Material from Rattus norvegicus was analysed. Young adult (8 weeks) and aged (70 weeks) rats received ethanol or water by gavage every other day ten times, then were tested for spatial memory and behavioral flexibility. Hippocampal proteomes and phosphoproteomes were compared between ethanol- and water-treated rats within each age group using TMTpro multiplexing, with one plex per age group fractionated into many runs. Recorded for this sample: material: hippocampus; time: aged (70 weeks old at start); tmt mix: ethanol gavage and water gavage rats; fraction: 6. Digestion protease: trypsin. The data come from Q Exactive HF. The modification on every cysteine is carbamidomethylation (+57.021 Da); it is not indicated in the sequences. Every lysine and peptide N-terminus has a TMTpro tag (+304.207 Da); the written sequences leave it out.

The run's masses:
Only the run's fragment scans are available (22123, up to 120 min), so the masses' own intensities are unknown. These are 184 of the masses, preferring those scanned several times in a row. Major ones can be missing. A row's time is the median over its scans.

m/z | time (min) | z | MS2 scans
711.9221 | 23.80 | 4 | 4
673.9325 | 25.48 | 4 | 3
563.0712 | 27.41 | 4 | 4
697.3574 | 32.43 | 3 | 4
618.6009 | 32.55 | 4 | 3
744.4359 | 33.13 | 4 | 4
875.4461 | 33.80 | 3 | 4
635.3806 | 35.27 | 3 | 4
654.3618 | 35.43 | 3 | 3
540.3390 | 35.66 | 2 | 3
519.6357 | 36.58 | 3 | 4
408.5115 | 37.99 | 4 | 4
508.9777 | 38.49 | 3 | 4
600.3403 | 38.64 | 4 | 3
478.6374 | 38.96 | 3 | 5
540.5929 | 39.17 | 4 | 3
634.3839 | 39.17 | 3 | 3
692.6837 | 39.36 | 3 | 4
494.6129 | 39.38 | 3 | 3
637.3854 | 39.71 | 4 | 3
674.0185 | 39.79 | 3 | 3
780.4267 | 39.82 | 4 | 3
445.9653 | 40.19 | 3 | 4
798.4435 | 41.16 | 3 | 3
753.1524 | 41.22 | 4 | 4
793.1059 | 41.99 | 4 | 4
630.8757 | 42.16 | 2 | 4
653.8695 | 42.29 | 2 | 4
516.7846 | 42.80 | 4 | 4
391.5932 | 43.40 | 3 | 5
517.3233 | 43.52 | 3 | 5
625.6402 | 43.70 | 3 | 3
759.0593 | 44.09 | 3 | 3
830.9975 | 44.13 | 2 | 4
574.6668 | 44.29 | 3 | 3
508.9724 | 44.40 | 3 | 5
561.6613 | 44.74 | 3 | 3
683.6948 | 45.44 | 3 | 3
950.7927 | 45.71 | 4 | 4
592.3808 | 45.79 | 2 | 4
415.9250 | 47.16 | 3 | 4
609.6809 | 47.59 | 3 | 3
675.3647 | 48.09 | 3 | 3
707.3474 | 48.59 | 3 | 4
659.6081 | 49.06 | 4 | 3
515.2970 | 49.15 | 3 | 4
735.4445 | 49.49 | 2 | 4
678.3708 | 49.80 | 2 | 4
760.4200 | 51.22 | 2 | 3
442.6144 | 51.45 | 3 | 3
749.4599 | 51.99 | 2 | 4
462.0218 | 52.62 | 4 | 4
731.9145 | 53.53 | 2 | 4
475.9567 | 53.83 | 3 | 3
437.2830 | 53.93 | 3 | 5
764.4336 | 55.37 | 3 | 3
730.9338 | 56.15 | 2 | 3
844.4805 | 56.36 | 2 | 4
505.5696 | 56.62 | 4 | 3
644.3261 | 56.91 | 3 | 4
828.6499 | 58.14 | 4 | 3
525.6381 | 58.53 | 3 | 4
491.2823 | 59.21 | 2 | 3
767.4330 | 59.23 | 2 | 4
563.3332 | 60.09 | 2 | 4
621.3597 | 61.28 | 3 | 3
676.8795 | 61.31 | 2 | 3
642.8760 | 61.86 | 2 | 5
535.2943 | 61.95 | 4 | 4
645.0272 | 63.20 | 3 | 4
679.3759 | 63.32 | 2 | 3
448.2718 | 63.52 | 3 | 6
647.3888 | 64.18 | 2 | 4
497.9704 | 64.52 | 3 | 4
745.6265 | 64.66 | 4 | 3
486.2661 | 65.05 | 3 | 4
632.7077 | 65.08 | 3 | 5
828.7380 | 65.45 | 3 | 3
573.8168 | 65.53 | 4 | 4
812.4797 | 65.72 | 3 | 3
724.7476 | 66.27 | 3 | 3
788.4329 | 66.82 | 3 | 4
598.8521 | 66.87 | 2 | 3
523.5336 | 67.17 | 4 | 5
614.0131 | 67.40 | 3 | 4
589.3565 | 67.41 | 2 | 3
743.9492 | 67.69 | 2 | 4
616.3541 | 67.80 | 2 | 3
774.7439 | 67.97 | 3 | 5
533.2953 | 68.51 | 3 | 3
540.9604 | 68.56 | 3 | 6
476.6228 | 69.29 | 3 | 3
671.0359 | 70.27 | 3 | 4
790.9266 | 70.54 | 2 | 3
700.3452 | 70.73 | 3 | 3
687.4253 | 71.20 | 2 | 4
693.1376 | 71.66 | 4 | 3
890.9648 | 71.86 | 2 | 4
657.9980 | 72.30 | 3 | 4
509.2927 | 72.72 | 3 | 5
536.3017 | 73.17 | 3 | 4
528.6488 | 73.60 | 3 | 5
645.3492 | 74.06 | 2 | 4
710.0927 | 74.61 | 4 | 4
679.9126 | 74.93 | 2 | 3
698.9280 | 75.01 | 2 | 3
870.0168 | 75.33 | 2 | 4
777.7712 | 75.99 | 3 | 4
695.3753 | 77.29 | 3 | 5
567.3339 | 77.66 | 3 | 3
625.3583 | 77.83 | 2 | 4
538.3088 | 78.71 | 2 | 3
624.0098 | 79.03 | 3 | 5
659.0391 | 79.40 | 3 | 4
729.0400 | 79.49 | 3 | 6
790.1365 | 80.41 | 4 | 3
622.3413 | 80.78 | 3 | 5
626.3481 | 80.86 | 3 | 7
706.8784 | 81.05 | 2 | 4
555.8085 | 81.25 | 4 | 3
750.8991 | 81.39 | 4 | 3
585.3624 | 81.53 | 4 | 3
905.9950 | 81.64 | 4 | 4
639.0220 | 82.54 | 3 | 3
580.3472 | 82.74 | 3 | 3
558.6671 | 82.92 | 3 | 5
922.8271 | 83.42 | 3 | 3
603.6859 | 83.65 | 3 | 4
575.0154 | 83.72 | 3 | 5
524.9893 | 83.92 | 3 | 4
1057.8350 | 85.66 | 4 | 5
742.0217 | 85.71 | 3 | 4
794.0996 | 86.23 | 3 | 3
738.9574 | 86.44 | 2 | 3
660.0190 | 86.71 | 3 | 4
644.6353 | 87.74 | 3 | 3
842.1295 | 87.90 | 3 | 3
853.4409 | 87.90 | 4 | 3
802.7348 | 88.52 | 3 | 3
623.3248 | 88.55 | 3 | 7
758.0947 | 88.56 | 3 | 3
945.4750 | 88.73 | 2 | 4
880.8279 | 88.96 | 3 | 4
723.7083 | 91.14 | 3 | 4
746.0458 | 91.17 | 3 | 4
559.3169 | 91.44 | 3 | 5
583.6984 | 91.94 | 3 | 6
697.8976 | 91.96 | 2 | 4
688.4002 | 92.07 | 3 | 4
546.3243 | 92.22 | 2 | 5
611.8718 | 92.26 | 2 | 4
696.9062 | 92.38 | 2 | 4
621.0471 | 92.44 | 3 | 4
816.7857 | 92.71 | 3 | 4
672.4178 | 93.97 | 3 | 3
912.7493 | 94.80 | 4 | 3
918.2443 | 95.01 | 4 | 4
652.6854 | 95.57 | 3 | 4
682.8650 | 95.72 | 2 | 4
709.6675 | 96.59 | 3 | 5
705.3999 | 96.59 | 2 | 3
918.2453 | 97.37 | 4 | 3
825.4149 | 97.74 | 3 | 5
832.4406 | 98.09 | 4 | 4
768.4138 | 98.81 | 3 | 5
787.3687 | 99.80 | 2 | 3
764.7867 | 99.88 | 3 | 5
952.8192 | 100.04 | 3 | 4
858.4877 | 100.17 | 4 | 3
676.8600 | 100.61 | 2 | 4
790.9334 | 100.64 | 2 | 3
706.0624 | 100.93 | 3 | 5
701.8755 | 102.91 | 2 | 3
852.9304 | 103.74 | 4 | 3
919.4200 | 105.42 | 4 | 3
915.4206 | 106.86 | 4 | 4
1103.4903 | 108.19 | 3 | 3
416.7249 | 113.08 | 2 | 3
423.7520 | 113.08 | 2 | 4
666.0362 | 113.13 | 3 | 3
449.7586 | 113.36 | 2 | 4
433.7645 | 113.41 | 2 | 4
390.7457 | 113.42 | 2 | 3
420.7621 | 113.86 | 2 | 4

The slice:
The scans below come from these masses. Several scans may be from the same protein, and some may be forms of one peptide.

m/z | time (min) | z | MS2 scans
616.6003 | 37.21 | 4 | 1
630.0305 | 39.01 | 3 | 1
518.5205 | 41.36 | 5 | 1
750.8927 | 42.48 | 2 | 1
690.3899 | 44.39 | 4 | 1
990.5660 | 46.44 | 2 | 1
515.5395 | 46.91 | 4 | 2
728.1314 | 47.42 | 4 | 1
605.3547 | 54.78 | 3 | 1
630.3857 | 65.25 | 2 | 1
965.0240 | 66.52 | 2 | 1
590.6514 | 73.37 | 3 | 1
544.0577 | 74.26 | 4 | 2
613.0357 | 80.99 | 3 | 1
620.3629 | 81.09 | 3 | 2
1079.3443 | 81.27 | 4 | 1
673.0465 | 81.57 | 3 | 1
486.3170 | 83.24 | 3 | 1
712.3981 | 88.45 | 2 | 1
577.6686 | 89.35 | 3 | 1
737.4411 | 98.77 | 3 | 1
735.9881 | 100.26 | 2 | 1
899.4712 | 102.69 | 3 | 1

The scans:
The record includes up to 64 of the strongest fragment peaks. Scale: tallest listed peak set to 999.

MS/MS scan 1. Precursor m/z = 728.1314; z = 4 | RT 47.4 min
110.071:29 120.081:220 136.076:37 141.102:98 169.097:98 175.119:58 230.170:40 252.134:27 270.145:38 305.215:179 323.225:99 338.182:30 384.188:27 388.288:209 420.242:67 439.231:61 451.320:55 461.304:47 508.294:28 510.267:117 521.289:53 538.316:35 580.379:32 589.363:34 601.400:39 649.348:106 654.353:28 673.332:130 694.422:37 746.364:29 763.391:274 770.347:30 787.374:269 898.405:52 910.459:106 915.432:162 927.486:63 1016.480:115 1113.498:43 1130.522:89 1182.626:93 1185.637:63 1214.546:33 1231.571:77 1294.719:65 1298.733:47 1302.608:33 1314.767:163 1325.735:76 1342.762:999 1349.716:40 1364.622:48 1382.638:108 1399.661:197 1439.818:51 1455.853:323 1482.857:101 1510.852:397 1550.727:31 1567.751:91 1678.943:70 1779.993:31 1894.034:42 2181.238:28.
Call: N(deam)TQNFKPAPATNTQNYATYR
ID confidence: 99%
Protein: Glutamate receptor 3 (Gria3, P19492)
Fragment assignments: b6 1342.762; b8 1510.852; b4 763.391; y6 787.374; imm(F) 120.081; y12 1399.661; whole tag 305.215; a6 1314.767; y7 915.432; y5 673.332; y4 510.267; y8 1016.480; y12-NH3 1382.638; b3 649.348; b5 910.459; a8 1482.857; internal PA 169.097; internal PA-CO 141.102; y14 1567.751; y9 1130.522; y10 1231.571; b6-NH3 1325.735; b10 1678.943; b1 420.242; y3 439.231; y1 175.119; b2 521.289; y7-NH3 898.405; b7 1439.818; y9-NH3 1113.498; b12 1894.034; internal KPA 601.400; internal PAT 270.145; internal NFK 694.422; imm(Y) 136.076; y10-NH3 1214.546; y11 1302.608; internal FK 580.379; b11 1779.993; y14-NH3 1550.727; y6-NH3 770.347; y2 338.182; b4-NH3 746.364; internal PAT-H2O 252.134; internal PATN 384.188

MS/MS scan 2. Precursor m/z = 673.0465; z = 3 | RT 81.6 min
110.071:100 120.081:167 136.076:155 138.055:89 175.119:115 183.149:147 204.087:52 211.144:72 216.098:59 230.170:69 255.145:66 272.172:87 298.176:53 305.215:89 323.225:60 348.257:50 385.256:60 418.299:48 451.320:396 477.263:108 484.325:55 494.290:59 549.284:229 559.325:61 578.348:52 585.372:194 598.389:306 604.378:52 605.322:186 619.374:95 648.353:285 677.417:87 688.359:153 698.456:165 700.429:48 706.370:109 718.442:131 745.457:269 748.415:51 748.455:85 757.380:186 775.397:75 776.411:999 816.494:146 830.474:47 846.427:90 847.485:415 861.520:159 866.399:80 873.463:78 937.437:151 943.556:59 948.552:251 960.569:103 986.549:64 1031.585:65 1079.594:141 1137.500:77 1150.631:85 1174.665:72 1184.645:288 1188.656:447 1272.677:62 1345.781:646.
Call: EDVQPLSQAFFK
ID confidence: 99%
Protein: ATP-binding cassette, subfamily A (ABC1), member 8a (Abca8a, D3ZCF8)
Fragment assignments: b4 776.411; y1 451.320; y2 598.389; b3 648.353; y3 745.457; b2 549.284; imm(F) 120.081; y4 816.494; whole tag 305.215; b5 873.463; y6 1031.585; b6 986.549; b9 1272.677; internal PLS 298.176; a4 748.415

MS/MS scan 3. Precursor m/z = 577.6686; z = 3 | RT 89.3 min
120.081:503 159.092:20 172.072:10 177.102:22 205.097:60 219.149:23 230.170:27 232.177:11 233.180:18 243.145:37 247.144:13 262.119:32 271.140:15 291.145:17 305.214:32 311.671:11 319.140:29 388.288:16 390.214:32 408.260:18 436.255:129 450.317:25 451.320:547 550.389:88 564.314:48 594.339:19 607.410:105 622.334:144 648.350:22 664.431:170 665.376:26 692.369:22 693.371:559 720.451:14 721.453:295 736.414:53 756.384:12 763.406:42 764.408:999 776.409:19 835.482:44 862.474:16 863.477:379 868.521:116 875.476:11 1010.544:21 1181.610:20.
Call: MWAAVFGGGVK
ID confidence: 99%
Protein: Dmx-like 2 (Dmxl2, F1M3W5)
Fragment assignments: b4 764.408; b3 693.371; y1 451.320; imm(F) 120.081; b5 863.477; y5 721.453; y4 664.431; b2 622.334; b1 436.255; y6 868.521; y3 607.410; y2 550.389; internal FG 205.097; a4 736.414; a5 835.482; internal FGG 262.119; whole tag 305.214; internal FGGG 319.140; a3 665.376; internal VF-CO 219.149; internal FG-CO 177.102; b6 1010.544; b9 1181.610; imm(W) 159.092; a2 594.339; a1 408.260; internal GGGV 271.140; internal VF 247.144; internal GGG 172.072

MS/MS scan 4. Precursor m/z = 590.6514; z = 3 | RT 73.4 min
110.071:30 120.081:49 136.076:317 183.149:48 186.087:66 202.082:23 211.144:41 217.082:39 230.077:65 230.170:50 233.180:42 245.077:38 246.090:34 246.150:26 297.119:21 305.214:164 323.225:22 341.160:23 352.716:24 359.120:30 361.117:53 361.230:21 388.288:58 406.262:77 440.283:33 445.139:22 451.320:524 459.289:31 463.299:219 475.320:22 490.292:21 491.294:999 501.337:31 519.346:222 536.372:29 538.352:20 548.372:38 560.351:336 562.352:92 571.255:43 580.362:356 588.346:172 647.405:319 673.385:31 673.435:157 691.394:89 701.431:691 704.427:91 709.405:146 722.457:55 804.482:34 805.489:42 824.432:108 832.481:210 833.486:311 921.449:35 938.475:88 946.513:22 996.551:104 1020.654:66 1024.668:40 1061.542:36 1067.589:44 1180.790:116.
Call: WPLMNDEEK
ID confidence: 99%
Protein: Dmx-like 2 (Dmxl2, F1M3W5)
Fragment assignments: b1 491.294; b3 701.431; y1 451.320; y2 580.362; a2 560.351; a1 463.299; b2 588.346; whole tag 305.214; a3 673.435; y3 709.405; y4 824.432; y2-H2O 562.352; y3-H2O 691.394; y5 938.475; internal ND 230.077; internal MND 361.117; internal PL-CO 183.149; internal PLMND 571.255; internal PL 211.144; internal DE-CO 217.082; internal DE 245.077; b6 1061.542; y5-NH3 921.449; internal MN 246.090; internal NDE 359.120; internal ND-CO 202.082; b5 946.513

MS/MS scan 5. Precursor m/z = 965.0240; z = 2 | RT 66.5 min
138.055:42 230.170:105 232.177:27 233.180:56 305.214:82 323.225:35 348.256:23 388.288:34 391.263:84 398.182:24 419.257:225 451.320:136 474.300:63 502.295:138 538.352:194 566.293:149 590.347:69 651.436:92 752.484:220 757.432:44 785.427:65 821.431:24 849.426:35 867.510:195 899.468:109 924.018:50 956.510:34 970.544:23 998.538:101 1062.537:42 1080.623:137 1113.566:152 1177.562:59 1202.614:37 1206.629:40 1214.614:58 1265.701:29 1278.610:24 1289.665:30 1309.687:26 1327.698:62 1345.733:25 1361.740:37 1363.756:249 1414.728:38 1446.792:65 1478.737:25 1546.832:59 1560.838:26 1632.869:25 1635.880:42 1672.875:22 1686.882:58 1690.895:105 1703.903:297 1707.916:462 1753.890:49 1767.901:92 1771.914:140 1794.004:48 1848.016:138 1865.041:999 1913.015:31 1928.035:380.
Call: NM(ox)PWNVDTLSK
ID confidence: 99%
Protein: Hsp90 co-chaperone Cdc37 (Cdc37, Q63692)
Fragment assignments: y9 1363.756; b1 419.257; y4 752.484; y5 867.510; y2 538.352; b7-CH4SO 1113.566; b2 566.293; b2-CH4SO 502.295; y7 1080.623; y1 451.320; b5-CH4SO 899.468; b6-CH4SO 998.538; y3 651.436; a1 391.263; whole tag 305.214; y10-CH4SO 1446.792; b4-CH4SO 785.427; b9-CH4SO 1327.698; b7 1177.562; b8-CH4SO 1214.614; b6 1062.537; b10-CH4SO 1414.728; b4 849.426; precursor-NH3++ 956.510; b10 1478.737; y9-H2O 1345.733; a4 821.431; internal PWN 398.182; b8 1278.610

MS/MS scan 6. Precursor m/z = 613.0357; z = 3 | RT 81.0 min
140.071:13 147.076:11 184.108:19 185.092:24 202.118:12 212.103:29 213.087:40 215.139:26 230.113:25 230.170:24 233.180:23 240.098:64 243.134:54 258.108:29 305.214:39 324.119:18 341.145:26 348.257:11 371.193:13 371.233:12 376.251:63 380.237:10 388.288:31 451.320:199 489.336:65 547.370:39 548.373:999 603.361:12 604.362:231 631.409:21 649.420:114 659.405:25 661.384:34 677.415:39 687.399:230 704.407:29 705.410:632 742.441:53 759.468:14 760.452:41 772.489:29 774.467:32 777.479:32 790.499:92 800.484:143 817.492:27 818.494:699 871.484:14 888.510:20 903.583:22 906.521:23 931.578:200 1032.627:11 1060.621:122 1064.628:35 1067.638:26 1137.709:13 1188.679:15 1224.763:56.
Call: ALDTLLEQTPK
ID confidence: 99%
Protein: Dmx-like 2 (Dmxl2, F1M3W5)
Fragment assignments: y2 548.373; b5 818.494; b4 705.410; b3 604.362; b4-H2O 687.399; b6 931.578; y1 451.320; b5-H2O 800.484; b7 1060.621; y3 649.420; a5 790.499; b2 489.336; internal EQ-H2O 240.098; b1 376.251; internal LE 243.134; y4-NH3 760.452; whole tag 305.214; a4 677.415; y4 777.479; internal QT-H2O 212.103; internal EQ 258.108; internal TL 215.139; internal QT 230.113; y5 906.521; a6 903.583; y3-H2O 631.409; y5-H2O 888.510; b8 1188.679; y4-H2O 759.468; internal LEQ 371.193; internal QT-CO 202.118; a1 348.257; a7 1032.627; y4-H2O++ 380.237

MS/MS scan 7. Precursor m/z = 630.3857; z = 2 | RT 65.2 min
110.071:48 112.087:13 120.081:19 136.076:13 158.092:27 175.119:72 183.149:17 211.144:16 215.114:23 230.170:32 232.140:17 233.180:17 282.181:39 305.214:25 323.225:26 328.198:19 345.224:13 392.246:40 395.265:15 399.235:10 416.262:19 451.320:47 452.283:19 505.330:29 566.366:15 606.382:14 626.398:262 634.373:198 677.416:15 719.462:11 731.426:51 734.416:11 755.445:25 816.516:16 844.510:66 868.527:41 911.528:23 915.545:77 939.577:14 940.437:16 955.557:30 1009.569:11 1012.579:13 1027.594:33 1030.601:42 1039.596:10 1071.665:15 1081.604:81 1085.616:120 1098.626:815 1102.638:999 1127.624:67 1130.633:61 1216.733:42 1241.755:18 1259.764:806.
Call: SLEPLALGR
ID confidence: 99%
Protein: Heparan sulfate proteoglycan 2 (Hspg2, F1LTJ5)
Fragment assignments: precursor 1259.764; y6 626.398; b3 634.373; b6 915.545; y1 175.119; b5 844.510; b4 731.426; y8 868.527; b1 392.246; internal PLA 282.181; b2 505.330; y1-NH3 158.092; y7 755.445; whole tag 305.214; y2-NH3 215.114; y4 416.262; internal PLALG 452.283; y3-NH3 328.198; y2 232.140; a5 816.516; internal PLAL 395.265; a3 606.382; y3 345.224; imm(R-NH3) 112.087; y4-NH3 399.235

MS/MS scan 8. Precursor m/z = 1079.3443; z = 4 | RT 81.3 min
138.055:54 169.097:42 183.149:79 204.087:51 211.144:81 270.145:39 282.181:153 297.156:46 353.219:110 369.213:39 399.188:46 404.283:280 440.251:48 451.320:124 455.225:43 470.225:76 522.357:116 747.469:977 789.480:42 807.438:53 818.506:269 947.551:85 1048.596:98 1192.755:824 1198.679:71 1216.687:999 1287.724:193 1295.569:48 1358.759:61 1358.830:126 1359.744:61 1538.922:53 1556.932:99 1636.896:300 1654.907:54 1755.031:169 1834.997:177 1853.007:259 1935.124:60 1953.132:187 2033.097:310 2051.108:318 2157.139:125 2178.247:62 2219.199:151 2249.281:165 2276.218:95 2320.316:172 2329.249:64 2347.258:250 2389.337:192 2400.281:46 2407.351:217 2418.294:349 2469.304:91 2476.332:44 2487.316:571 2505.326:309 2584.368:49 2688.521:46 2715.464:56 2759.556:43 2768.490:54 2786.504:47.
Call: VPATSKPS(ph)PTPTPTPAGAASPLAAVAAPATEAPQAK
ID confidence: 95%
Protein: Neural cell adhesion molecule 1 (Ncam1, A0A8I6ACD2)
Fragment assignments: y9 1216.687; y4 747.469; b6 1192.755; b20-H2O 2487.316; b19 2418.294; b14 2051.108; b14-H2O 2033.097; b20 2505.326; b10-H2O 1636.896; b1 404.283; y5 818.506; b12 1853.007; b18 2347.258; b20-H3PO4 2407.351; y10 1287.724; b14-H3PO4 1953.132; b12-H2O 1834.997; b19-H3PO4 2320.316; b12-H3PO4 1755.031; b18-H3PO4 2249.281; internal PLA 282.181; b16 2219.199; b8-H3PO4 1358.830; y1 451.320; y2 522.357; internal PLAA 353.219; b10-H3PO4 1556.932; y7 1048.596; b17 2276.218; y6 947.551; internal PL 211.144; internal PL-CO 183.149; internal PATEA 470.225; y9-H2O 1198.679; b18-H2O 2329.249; b17-H3PO4 2178.247; y11 1358.759; b22 2715.464; b23-H2O 2768.490; b10 1654.907; b21-H2O 2584.368; b23 2786.504; b23-H3PO4 2688.521; internal PATE 399.188; internal APQ 297.156; b19-H2O 2400.281; b24-H3PO4 2759.556; internal PAGAAS 455.225; internal PATSK 789.480; internal PA 169.097; internal PAT 270.145; internal ASPL 369.213

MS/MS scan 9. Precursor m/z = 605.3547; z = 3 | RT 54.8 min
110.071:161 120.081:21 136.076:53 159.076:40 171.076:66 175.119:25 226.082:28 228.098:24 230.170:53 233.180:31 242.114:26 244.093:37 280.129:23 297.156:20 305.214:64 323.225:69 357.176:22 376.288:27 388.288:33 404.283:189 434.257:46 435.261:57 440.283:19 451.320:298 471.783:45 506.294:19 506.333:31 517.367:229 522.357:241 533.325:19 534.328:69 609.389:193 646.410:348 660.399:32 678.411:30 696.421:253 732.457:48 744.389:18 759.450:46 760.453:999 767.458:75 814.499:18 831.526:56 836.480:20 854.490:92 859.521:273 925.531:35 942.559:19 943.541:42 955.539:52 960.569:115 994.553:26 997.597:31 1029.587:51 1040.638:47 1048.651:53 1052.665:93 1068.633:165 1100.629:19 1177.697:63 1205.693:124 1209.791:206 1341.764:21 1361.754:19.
Call: VIENVTSASSAK
ID confidence: 99%
Protein: Zinc finger protein 638 (Zfp638, A0ABK0LYF2)
Fragment assignments: b4 760.453; b3 646.410; y1 451.320; b5 859.521; y4 696.421; y2 522.357; b2 517.367; y3 609.389; b1 404.283; b6 960.569; y6 854.490; y5 767.458; whole tag 305.214; a5 831.526; y7 955.539; b7-H2O 1029.587; a4 732.457; b6-NH3 943.541; internal SA 159.076; internal EN 244.093; y4-H2O 678.411; internal EN-H2O 226.082; a1 376.288; internal IEN 357.176; y6-H2O 836.480; b8-H2O 1100.629; b6-H2O 942.559

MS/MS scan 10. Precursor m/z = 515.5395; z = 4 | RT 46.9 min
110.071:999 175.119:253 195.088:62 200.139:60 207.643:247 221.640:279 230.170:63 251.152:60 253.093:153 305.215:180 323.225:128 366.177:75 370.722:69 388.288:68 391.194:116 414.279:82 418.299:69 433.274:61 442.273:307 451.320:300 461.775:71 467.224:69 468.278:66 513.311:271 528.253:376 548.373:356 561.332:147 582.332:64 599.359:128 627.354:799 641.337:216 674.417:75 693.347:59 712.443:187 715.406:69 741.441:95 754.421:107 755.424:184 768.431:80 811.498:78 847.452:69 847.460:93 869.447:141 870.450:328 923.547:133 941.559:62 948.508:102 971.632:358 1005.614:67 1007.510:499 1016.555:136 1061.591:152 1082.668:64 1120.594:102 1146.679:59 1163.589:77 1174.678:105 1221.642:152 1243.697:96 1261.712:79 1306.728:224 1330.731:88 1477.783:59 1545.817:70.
Call: HANIVTLHDLIHTDR
ID confidence: 99%
Protein: Cyclin-dependent kinase 18 (Cdk18, O35832)
Fragment assignments: imm(H) 110.071; b3 627.354; y4 528.253; b1 442.273; b1++ 221.640; b2 513.311; y1 175.119; y5 641.337; whole tag 305.215; internal HD 253.093; y7 869.447; a3 599.359; y3 391.194; y6 754.421; a1 414.279; internal LHD 366.177; b6-H2O++ 461.775; internal TLHD 467.224; b4++ 370.722; internal LH 251.152

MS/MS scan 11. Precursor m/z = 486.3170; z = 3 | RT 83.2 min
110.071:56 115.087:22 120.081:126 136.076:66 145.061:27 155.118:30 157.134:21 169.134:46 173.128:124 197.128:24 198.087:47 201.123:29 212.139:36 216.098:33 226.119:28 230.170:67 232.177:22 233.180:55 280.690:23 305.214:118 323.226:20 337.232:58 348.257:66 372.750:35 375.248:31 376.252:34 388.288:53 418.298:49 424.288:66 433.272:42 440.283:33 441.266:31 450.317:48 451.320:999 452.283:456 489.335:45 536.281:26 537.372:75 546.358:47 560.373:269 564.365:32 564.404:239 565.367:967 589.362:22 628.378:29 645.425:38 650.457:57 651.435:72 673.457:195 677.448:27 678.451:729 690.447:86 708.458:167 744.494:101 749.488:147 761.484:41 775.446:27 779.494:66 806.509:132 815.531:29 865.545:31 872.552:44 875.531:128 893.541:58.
Call: FLLAGSLK
ID confidence: 99%
Protein: Dmx-like 2 (Dmxl2, F1M3W5)
Fragment assignments: y1 451.320; b2 565.367; b3 678.451; b1 452.283; y2 564.404; y4 708.458; b4 749.488; b5 806.509; b6-H2O 875.531; imm(F) 120.081; internal SL-CO 173.128; whole tag 305.214; y4-H2O 690.447; a2 537.372; y3 651.435; y5 779.494; a1 424.288; b6 893.541; a3 650.457; internal AGS-H2O 198.087; y5-H2O 761.484; internal AGS 216.098; a6 865.545; internal SL 201.123; internal GS 145.061

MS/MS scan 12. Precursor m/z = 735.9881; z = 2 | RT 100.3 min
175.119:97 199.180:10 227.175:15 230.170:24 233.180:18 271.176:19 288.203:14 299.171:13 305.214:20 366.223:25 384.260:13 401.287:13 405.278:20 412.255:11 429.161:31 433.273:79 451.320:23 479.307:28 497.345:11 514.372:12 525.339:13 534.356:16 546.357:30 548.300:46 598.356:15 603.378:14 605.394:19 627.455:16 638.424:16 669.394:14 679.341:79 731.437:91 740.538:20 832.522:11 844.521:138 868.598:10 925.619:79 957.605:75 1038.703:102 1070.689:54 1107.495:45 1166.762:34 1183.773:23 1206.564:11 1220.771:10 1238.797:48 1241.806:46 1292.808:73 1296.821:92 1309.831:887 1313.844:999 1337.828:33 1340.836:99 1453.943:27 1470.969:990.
Call: QLGQLLLLLR
ID confidence: 99%
Protein: TBC1 domain family member 17 (Tbc1d17, A6JAS9)
Fragment assignments: precursor 1470.969; b5 844.521; y9 1038.703; y1 175.119; b4 731.437; b1 433.273; y8 925.619; b6 957.605; b7 1070.689; b2 546.357; b8 1183.773; whole tag 305.214; a1 405.278; y6 740.538; y2-NH3 271.176; y5 627.455; b3 603.378; y2 288.203; y3-NH3 384.260; y3 401.287; internal LGQ 299.171; y4 514.372; internal LGQL 412.255; y4-NH3 497.345; y7 868.598

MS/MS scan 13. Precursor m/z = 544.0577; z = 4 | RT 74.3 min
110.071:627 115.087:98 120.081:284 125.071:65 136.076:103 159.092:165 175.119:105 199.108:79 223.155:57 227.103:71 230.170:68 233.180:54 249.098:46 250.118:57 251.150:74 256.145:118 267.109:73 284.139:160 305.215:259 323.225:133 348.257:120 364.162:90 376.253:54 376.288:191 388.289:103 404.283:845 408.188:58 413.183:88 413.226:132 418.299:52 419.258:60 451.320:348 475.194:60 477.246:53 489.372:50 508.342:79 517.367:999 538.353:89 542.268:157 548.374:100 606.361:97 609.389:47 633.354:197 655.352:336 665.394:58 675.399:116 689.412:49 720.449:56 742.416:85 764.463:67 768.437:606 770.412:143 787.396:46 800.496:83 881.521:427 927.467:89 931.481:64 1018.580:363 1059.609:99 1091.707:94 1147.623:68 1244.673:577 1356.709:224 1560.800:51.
Call: VLPWEPEHLLLEHTR
ID confidence: 99%
Protein: Mitoguardin 1 (Miga1, A0A0G2K2T2)
Fragment assignments: b2 517.367; b1 404.283; imm(H) 110.071; y6 768.437; y10 1244.673; y7 881.521; y8 1018.580; y5 655.352; whole tag 305.215; b13+++ 633.354; a1 376.288; imm(W) 159.092; internal PW 284.139; y4 542.268; y3 413.226; internal PW-CO 256.145; y1 175.119; internal PEH 364.162; internal PWE 413.183; b4 800.496; internal EP-CO 199.108; internal HL 251.150; internal EH 267.109; internal EP 227.103; y9 1147.623; internal HL-CO 223.155; internal PEHL 477.246; a2 489.372; internal EH-H2O 249.098

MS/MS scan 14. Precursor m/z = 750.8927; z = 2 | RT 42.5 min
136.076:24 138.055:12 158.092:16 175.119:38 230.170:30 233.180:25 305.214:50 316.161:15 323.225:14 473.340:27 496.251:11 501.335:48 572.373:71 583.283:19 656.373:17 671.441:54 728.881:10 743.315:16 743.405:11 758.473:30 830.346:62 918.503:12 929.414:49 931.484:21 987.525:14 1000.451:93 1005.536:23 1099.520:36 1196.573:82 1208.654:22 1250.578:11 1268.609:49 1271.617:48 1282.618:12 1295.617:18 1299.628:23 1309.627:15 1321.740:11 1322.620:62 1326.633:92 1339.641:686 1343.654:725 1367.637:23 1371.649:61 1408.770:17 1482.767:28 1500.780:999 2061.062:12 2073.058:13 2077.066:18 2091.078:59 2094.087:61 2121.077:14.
Call: PVAVSCSYTGR
ID confidence: 99%
Protein: Dmx-like 2 (Dmxl2, F1M3W5)
Fragment assignments: precursor 1500.780; y9 1000.451; b3 572.373; y7 830.346; b4 671.441; whole tag 305.214; y8 929.414; b2 501.335; y1 175.119; y10 1099.520; b5 758.473; a2 473.340; imm(Y) 136.076; b7 1005.536; y5 583.283; y6 743.315; y1-NH3 158.092; y3-NH3 316.161; b7-H2O 987.525; b6 918.503; y4 496.251

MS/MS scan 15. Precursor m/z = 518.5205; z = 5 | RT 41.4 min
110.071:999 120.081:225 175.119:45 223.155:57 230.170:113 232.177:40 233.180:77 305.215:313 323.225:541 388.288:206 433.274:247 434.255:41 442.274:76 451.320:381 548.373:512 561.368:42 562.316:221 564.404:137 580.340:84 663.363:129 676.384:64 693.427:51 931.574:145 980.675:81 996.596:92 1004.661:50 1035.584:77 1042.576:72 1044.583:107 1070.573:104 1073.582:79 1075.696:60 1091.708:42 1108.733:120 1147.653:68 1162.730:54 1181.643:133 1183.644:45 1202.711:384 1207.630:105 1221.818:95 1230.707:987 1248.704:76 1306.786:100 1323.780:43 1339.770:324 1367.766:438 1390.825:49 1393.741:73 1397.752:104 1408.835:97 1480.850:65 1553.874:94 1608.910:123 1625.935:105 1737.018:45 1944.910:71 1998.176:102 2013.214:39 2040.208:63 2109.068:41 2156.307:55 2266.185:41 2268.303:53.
Call: QFLFRPHHIQKPK
ID confidence: 99%
Protein: Ubiquitin-like modifier activating enzyme 6 (Uba6, A0ABK0LTY5)
Fragment assignments: imm(H) 110.071; b7 1230.707; y2 548.373; b8 1367.766; a7 1202.711; y1 451.320; a8 1339.770; whole tag 305.215; b1 433.274; imm(F) 120.081; b10 1608.910; y4 1108.733; y5 1221.818; b5 996.596; b2 580.340; y3 980.675; b9 1480.850; y12 2156.307; b3 693.427; y4-NH3 1091.708; internal QK 561.368

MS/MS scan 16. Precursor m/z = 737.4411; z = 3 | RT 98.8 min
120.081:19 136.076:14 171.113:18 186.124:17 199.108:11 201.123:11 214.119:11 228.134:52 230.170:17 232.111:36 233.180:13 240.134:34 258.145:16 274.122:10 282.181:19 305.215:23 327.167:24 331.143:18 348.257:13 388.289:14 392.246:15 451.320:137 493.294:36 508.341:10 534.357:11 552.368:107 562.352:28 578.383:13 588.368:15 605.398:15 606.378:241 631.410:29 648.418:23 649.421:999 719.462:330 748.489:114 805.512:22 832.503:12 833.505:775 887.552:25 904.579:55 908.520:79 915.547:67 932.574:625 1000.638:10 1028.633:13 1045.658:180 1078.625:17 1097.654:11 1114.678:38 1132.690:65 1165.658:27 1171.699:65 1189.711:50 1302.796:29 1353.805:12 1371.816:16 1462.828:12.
Call: STLLNVLSGLCVPTK
ID confidence: 99%
Protein: ATP-binding cassette, subfamily A (ABC1), member 8a (Abca8a, D3ZCF8)
Fragment assignments: y3 649.421; b5 833.505; b6 932.574; b4 719.462; b3 606.378; b7 1045.658; y1 451.320; y4 748.489; y2 552.368; y5 908.520; b6-NH3 915.547; b9-H2O 1171.699; b8 1132.690; a6 904.579; internal LN 228.134; b9 1189.711; b8-H2O 1114.678; b2 493.294; internal LSG-H2O 240.134; b10 1302.796; y3-H2O 631.410; y8 1165.658; whole tag 305.215; a5 805.512; internal GL 171.113; internal GLC 331.143; y7 1078.625; internal NV-CO 186.124; internal LSG 258.145; b1 392.246; b3-H2O 588.368; a3 578.383; b7-NH3 1028.633; b11 1462.828; y2-H2O 534.357; internal NV 214.119; internal LS 201.123; internal PT 199.108; internal LC 274.122

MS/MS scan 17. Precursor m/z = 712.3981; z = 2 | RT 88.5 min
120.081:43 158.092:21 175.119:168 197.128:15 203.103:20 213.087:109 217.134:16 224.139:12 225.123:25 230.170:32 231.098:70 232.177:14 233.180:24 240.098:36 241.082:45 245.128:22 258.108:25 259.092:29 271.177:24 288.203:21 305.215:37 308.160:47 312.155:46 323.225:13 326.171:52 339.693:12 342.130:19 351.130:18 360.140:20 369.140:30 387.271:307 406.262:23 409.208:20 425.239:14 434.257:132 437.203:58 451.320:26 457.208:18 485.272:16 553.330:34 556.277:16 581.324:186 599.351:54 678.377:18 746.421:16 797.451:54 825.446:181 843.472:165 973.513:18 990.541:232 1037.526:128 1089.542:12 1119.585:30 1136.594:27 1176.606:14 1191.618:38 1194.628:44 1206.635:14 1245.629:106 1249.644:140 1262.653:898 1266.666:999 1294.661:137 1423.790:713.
Call: EFPFPDVLR
ID confidence: 99%
Protein: TBC1 domain family member 17 (Tbc1d17, A6JAS9)
Fragment assignments: precursor 1423.790; y3 387.271; y8 990.541; b2 581.324; b4 825.446; y1 175.119; y7 843.472; b1 434.257; b6 1037.526; y5 599.351; a4 797.451; internal PDV 312.155; imm(F) 120.081; whole tag 305.215; a2 553.330; b7 1136.594; y2-NH3 271.177; a1 406.262; y1-NH3 158.092; y2 288.203; y8-NH3 973.513; internal PFPD 457.208; b3 678.377; y6 746.421; y4-NH3 485.272; internal PFPDV 556.277; internal PDVL 425.239

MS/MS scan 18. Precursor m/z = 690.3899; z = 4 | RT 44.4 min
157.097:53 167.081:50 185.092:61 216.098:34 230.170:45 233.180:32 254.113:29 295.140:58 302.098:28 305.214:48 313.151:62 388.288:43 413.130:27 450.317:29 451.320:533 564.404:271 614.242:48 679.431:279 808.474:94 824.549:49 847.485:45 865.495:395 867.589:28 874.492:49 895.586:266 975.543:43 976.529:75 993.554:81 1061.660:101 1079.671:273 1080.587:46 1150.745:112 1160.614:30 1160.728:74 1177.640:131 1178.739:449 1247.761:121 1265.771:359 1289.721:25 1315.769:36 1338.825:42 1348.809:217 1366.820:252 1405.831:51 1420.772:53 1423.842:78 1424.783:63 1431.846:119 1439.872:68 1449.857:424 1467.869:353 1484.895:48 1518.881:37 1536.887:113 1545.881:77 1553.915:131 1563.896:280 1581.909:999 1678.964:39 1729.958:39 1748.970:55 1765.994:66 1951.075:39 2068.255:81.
Call: SKAPSVSTTNPSQGEDLK
ID confidence: 99%
Protein: Neural cell adhesion molecule 1 (Ncam1, A0A8I6ACD2)
Fragment assignments: b10 1581.909; y1 451.320; b6 1178.739; b9-H2O 1449.857; y5 865.495; b7 1265.771; b9 1467.869; b10-H2O 1563.896; y3 679.431; b5 1079.671; y2 564.404; b3 895.586; b8 1366.820; b8-H2O 1348.809; a10 1553.915; y8 1177.640; b7-H2O 1247.761; a6 1150.745; b5-H2O 1061.660; y4 808.474; y6 993.554; y6-NH3 976.529; b6-H2O 1160.728; a9 1439.872; b12 1765.994; internal TNP 313.151; internal PS 185.092; internal TNP-H2O 295.140; b12-NH3 1748.970; internal PS-CO 157.097; internal PS-H2O 167.081; b12-H2O++ 874.492; b2 824.549; whole tag 305.214; internal PSQGED 614.242; y7 1080.587; y5-H2O 847.485; y6-H2O 975.543; a8 1338.825; b11 1678.964; b14 1951.075; internal TN 216.098; y8-NH3 1160.614; internal GED 302.098; a3 867.589

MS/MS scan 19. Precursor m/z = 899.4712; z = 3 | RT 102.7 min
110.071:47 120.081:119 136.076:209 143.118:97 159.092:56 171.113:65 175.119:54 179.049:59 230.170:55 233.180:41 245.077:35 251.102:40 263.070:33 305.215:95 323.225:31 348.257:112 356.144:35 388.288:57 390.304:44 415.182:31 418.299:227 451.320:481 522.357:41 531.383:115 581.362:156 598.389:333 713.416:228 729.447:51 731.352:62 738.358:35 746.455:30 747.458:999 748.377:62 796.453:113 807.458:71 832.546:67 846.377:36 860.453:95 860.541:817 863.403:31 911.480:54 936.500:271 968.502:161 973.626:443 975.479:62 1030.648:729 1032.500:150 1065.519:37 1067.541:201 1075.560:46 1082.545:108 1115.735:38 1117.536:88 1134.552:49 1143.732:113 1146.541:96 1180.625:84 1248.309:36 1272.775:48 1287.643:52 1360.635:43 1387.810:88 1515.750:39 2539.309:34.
Call: LLTDILGIEDYNGDM(ox)DFK
ID confidence: 99%
Protein: Polyribonucleotide nucleotidyltransferase 1, mitochondrial (Pnpt1, G3V6G7)
Fragment assignments: b4 747.458; b5 860.541; b7 1030.648; y1 451.320; b6 973.626; y2 598.389; y3 713.416; b1 418.299; imm(Y) 136.076; y6-CH4SO 968.502; y2-NH3 581.362; y6 1032.500; imm(F) 120.081; b2 531.383; b8 1143.732; y4-CH4SO 796.453; y7-CH4SO 1082.545; internal LG-CO 143.118; y7 1146.541; whole tag 305.215; y4 860.453; b10 1387.810; a5 832.546; internal LG 171.113; y5 975.479; y5-CH4SO 911.480; b4-H2O 729.447; b9 1272.775; a1 390.304; y9-CH4SO 1360.635; a8 1115.735; internal ED 245.077; internal DM(ox) 263.070; internal GIED 415.182

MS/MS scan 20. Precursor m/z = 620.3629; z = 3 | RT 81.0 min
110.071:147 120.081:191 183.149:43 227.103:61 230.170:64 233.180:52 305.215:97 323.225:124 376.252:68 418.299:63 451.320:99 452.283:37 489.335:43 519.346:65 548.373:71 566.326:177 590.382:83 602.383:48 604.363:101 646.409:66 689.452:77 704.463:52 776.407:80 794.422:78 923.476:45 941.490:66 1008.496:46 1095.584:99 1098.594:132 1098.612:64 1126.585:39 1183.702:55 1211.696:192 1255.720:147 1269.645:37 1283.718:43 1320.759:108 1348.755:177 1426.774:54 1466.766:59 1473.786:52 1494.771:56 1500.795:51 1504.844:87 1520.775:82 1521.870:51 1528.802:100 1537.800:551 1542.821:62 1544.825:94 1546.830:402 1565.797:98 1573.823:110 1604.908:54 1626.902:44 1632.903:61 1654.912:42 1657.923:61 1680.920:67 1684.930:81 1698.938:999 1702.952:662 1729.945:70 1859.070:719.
Call: unknown

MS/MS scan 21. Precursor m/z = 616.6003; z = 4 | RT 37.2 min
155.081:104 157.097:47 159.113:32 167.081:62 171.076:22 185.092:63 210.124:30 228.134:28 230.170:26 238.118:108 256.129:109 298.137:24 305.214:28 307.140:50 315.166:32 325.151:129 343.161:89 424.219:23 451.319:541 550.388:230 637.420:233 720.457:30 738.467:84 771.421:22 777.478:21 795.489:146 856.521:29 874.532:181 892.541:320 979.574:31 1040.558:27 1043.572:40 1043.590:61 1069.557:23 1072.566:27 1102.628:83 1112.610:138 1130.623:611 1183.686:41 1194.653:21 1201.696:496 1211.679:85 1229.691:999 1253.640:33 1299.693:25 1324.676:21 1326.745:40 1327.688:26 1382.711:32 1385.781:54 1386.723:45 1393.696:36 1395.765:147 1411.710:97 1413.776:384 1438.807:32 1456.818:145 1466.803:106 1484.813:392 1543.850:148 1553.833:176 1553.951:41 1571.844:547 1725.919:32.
Call: TQGR(me)GGPASVPSASPGTSVK
ID confidence: 80%
Protein: Cytoplasmic dynein 1 light intermediate chain 2 (Dync1li2, Q62698), if the peptide is right
Fragment assignments: b10 1229.691; b9 1130.623; b14 1571.844; y1 451.319; a10 1201.696; b13 1484.813; b12 1413.776; y6 892.541; y3 637.420; y2 550.388; y6-H2O 874.532; b14-H2O 1553.833; a14 1543.850; b12-H2O 1395.765; y5 795.489; a13 1456.818; b9-H2O 1112.610; internal PAS 256.129; internal PAS-H2O 238.118; b13-H2O 1466.803; internal GP 155.081; internal PSAS 343.161; b10-H2O 1211.679; y4 738.467; a9 1102.628; internal PS 185.092; internal PS-H2O 167.081; b8 1043.590; a12 1385.781; internal PS-CO 157.097; b11 1326.745; b16 1725.919; y7 979.574; y4-H2O 720.457; whole tag 305.214; y5-H2O 777.478

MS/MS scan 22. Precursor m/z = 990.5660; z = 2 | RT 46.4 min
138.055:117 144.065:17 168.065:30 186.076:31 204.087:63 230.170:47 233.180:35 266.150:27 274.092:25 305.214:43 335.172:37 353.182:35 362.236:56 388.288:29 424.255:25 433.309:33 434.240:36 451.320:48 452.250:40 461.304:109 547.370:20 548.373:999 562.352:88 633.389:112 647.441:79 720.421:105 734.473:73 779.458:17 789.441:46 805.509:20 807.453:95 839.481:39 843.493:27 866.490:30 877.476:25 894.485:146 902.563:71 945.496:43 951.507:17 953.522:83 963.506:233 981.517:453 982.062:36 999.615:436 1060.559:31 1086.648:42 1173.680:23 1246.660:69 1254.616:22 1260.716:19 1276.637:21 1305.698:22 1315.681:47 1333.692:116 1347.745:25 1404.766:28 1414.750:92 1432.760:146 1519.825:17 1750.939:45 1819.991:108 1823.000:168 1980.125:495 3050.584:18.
Call: GVTASSSSPPASVPK
ID confidence: 99%
Protein: Neural cell adhesion molecule 1 (Ncam1, A0A8I6ACD2)
Fragment assignments: y2 548.373; precursor 1980.125; b8 981.517; y7 999.615; b8-H2O 963.506; b13 1432.760; b7 894.485; b12 1333.692; b4 633.389; b2 461.304; b5 720.421; b6 807.453; b13-H2O 1414.750; b3 562.352; a8 953.522; y3 647.441; y4 734.473; y6 902.563; b11 1246.660; b1 362.236; y1 451.320; b12-H2O 1315.681; b6-H2O 789.441; whole tag 305.214; y8 1086.648; internal PPASV 452.250; precursor-NH3++ 982.062; internal SPPA 353.182; a2 433.309; b9-H2O 1060.559; a7 866.490; a13 1404.766; internal PPA 266.150; y11 1347.745; y9 1173.680; a12 1305.698; y5 805.509; y10 1260.716; y13 1519.825; a6 779.458

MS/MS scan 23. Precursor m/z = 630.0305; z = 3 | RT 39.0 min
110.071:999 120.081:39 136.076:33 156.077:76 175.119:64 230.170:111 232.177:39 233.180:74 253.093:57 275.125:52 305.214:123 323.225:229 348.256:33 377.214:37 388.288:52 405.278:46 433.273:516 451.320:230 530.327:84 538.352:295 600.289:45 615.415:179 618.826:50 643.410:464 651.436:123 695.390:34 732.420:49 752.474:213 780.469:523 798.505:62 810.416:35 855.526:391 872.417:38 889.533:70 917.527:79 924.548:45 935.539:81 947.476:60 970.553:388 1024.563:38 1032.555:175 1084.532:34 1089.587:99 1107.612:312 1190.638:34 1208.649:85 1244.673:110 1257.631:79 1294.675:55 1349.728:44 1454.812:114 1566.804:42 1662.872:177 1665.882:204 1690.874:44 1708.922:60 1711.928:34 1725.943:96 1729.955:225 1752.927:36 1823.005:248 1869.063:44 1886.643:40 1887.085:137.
Call: QPIHHN(deam)GFISK isolated at M+1
ID confidence: 90%
Protein: Dmx-like 2 (Dmxl2, F1M3W5)
Fragment assignments: imm(H) 110.071; b4 780.469; b1 433.273; b3 643.410; y5 855.526; y6 970.553; y7 1107.612; y2 538.352; y1 451.320; a4 752.474; a3 615.415; b6 1032.555; precursor 1887.085; y3 651.436; whole tag 305.214; y10 1454.812; y8 1244.673; b2 530.327; b5 917.527; a5 889.533; y4 798.505; internal HN(deam) 253.093; internal HH 275.125; b8++ 618.826; a1 405.278; internal PIHHN(deam) 600.289; b9 1349.728; imm(F) 120.081

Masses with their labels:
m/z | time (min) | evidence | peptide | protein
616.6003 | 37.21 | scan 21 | TQGR(me)GGPASVPSASPGTSVK (uncertain) | Dync1li2, if the peptide is right
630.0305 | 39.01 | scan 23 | QPIHHN(deam)GFISK isolated at M+1 | Dmxl2
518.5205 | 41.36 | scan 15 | QFLFRPHHIQKPK | Uba6
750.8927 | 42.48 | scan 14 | PVAVSCSYTGR | Dmxl2
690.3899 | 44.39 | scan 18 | SKAPSVSTTNPSQGEDLK | Ncam1
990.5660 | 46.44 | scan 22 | GVTASSSSPPASVPK | Ncam1
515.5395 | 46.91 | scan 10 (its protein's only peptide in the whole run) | HANIVTLHDLIHTDR | Cdk18 (rests on one peptide)
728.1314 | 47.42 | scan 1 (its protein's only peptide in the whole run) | N(deam)TQNFKPAPATNTQNYATYR | Gria3 (rests on one peptide)
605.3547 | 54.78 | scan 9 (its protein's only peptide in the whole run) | VIENVTSASSAK | Zfp638 (rests on one peptide)
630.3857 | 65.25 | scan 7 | SLEPLALGR | Hspg2
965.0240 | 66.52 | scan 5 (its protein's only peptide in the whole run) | NM(ox)PWNVDTLSK | Cdc37 (rests on one peptide)
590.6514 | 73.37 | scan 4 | WPLMNDEEK | Dmxl2
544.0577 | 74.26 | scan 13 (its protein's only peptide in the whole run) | VLPWEPEHLLLEHTR | Miga1 (rests on one peptide)
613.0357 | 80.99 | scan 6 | ALDTLLEQTPK | Dmxl2
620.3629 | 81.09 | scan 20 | unknown | -
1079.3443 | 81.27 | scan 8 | VPATSKPS(ph)PTPTPTPAGAASPLAAVAAPATEAPQAK | Ncam1
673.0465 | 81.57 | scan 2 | EDVQPLSQAFFK | Abca8a
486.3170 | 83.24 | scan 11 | FLLAGSLK | Dmxl2
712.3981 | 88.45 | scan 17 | EFPFPDVLR | Tbc1d17
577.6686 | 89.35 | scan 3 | MWAAVFGGGVK | Dmxl2
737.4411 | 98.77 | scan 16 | STLLNVLSGLCVPTK | Abca8a
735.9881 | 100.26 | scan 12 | QLGQLLLLLR | Tbc1d17
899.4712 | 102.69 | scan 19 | LLTDILGIEDYNGDM(ox)DFK | Pnpt1

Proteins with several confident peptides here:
- Scans 2 and 16: 2 peptides of ATP-binding cassette, subfamily A (ABC1), member 8a (Abca8a, D3ZCF8). These scans cover residues 529-543 and 1559-1570 of its 1624 residues.
- Scans 3, 4, 6, 11, 14 and 23: 6 peptides of Dmx-like 2 (Dmxl2, F1M3W5). These scans cover residues 1053-1061, 1073-1083, 1090-1100, 1729-1736, 1812-1822 and 2378-2388 of its 3056 residues.
- Scans 8, 18 and 22: 3 peptides of Neural cell adhesion molecule 1 (Ncam1, A0A8I6ACD2). These scans cover residues 880-894, 940-975 and 1009-1026 of its 1119 residues.
- Scans 12 and 17: 2 peptides of TBC1 domain family member 17 (Tbc1d17, A6JAS9). These scans cover residues 463-472 and 504-512 of its 646 residues.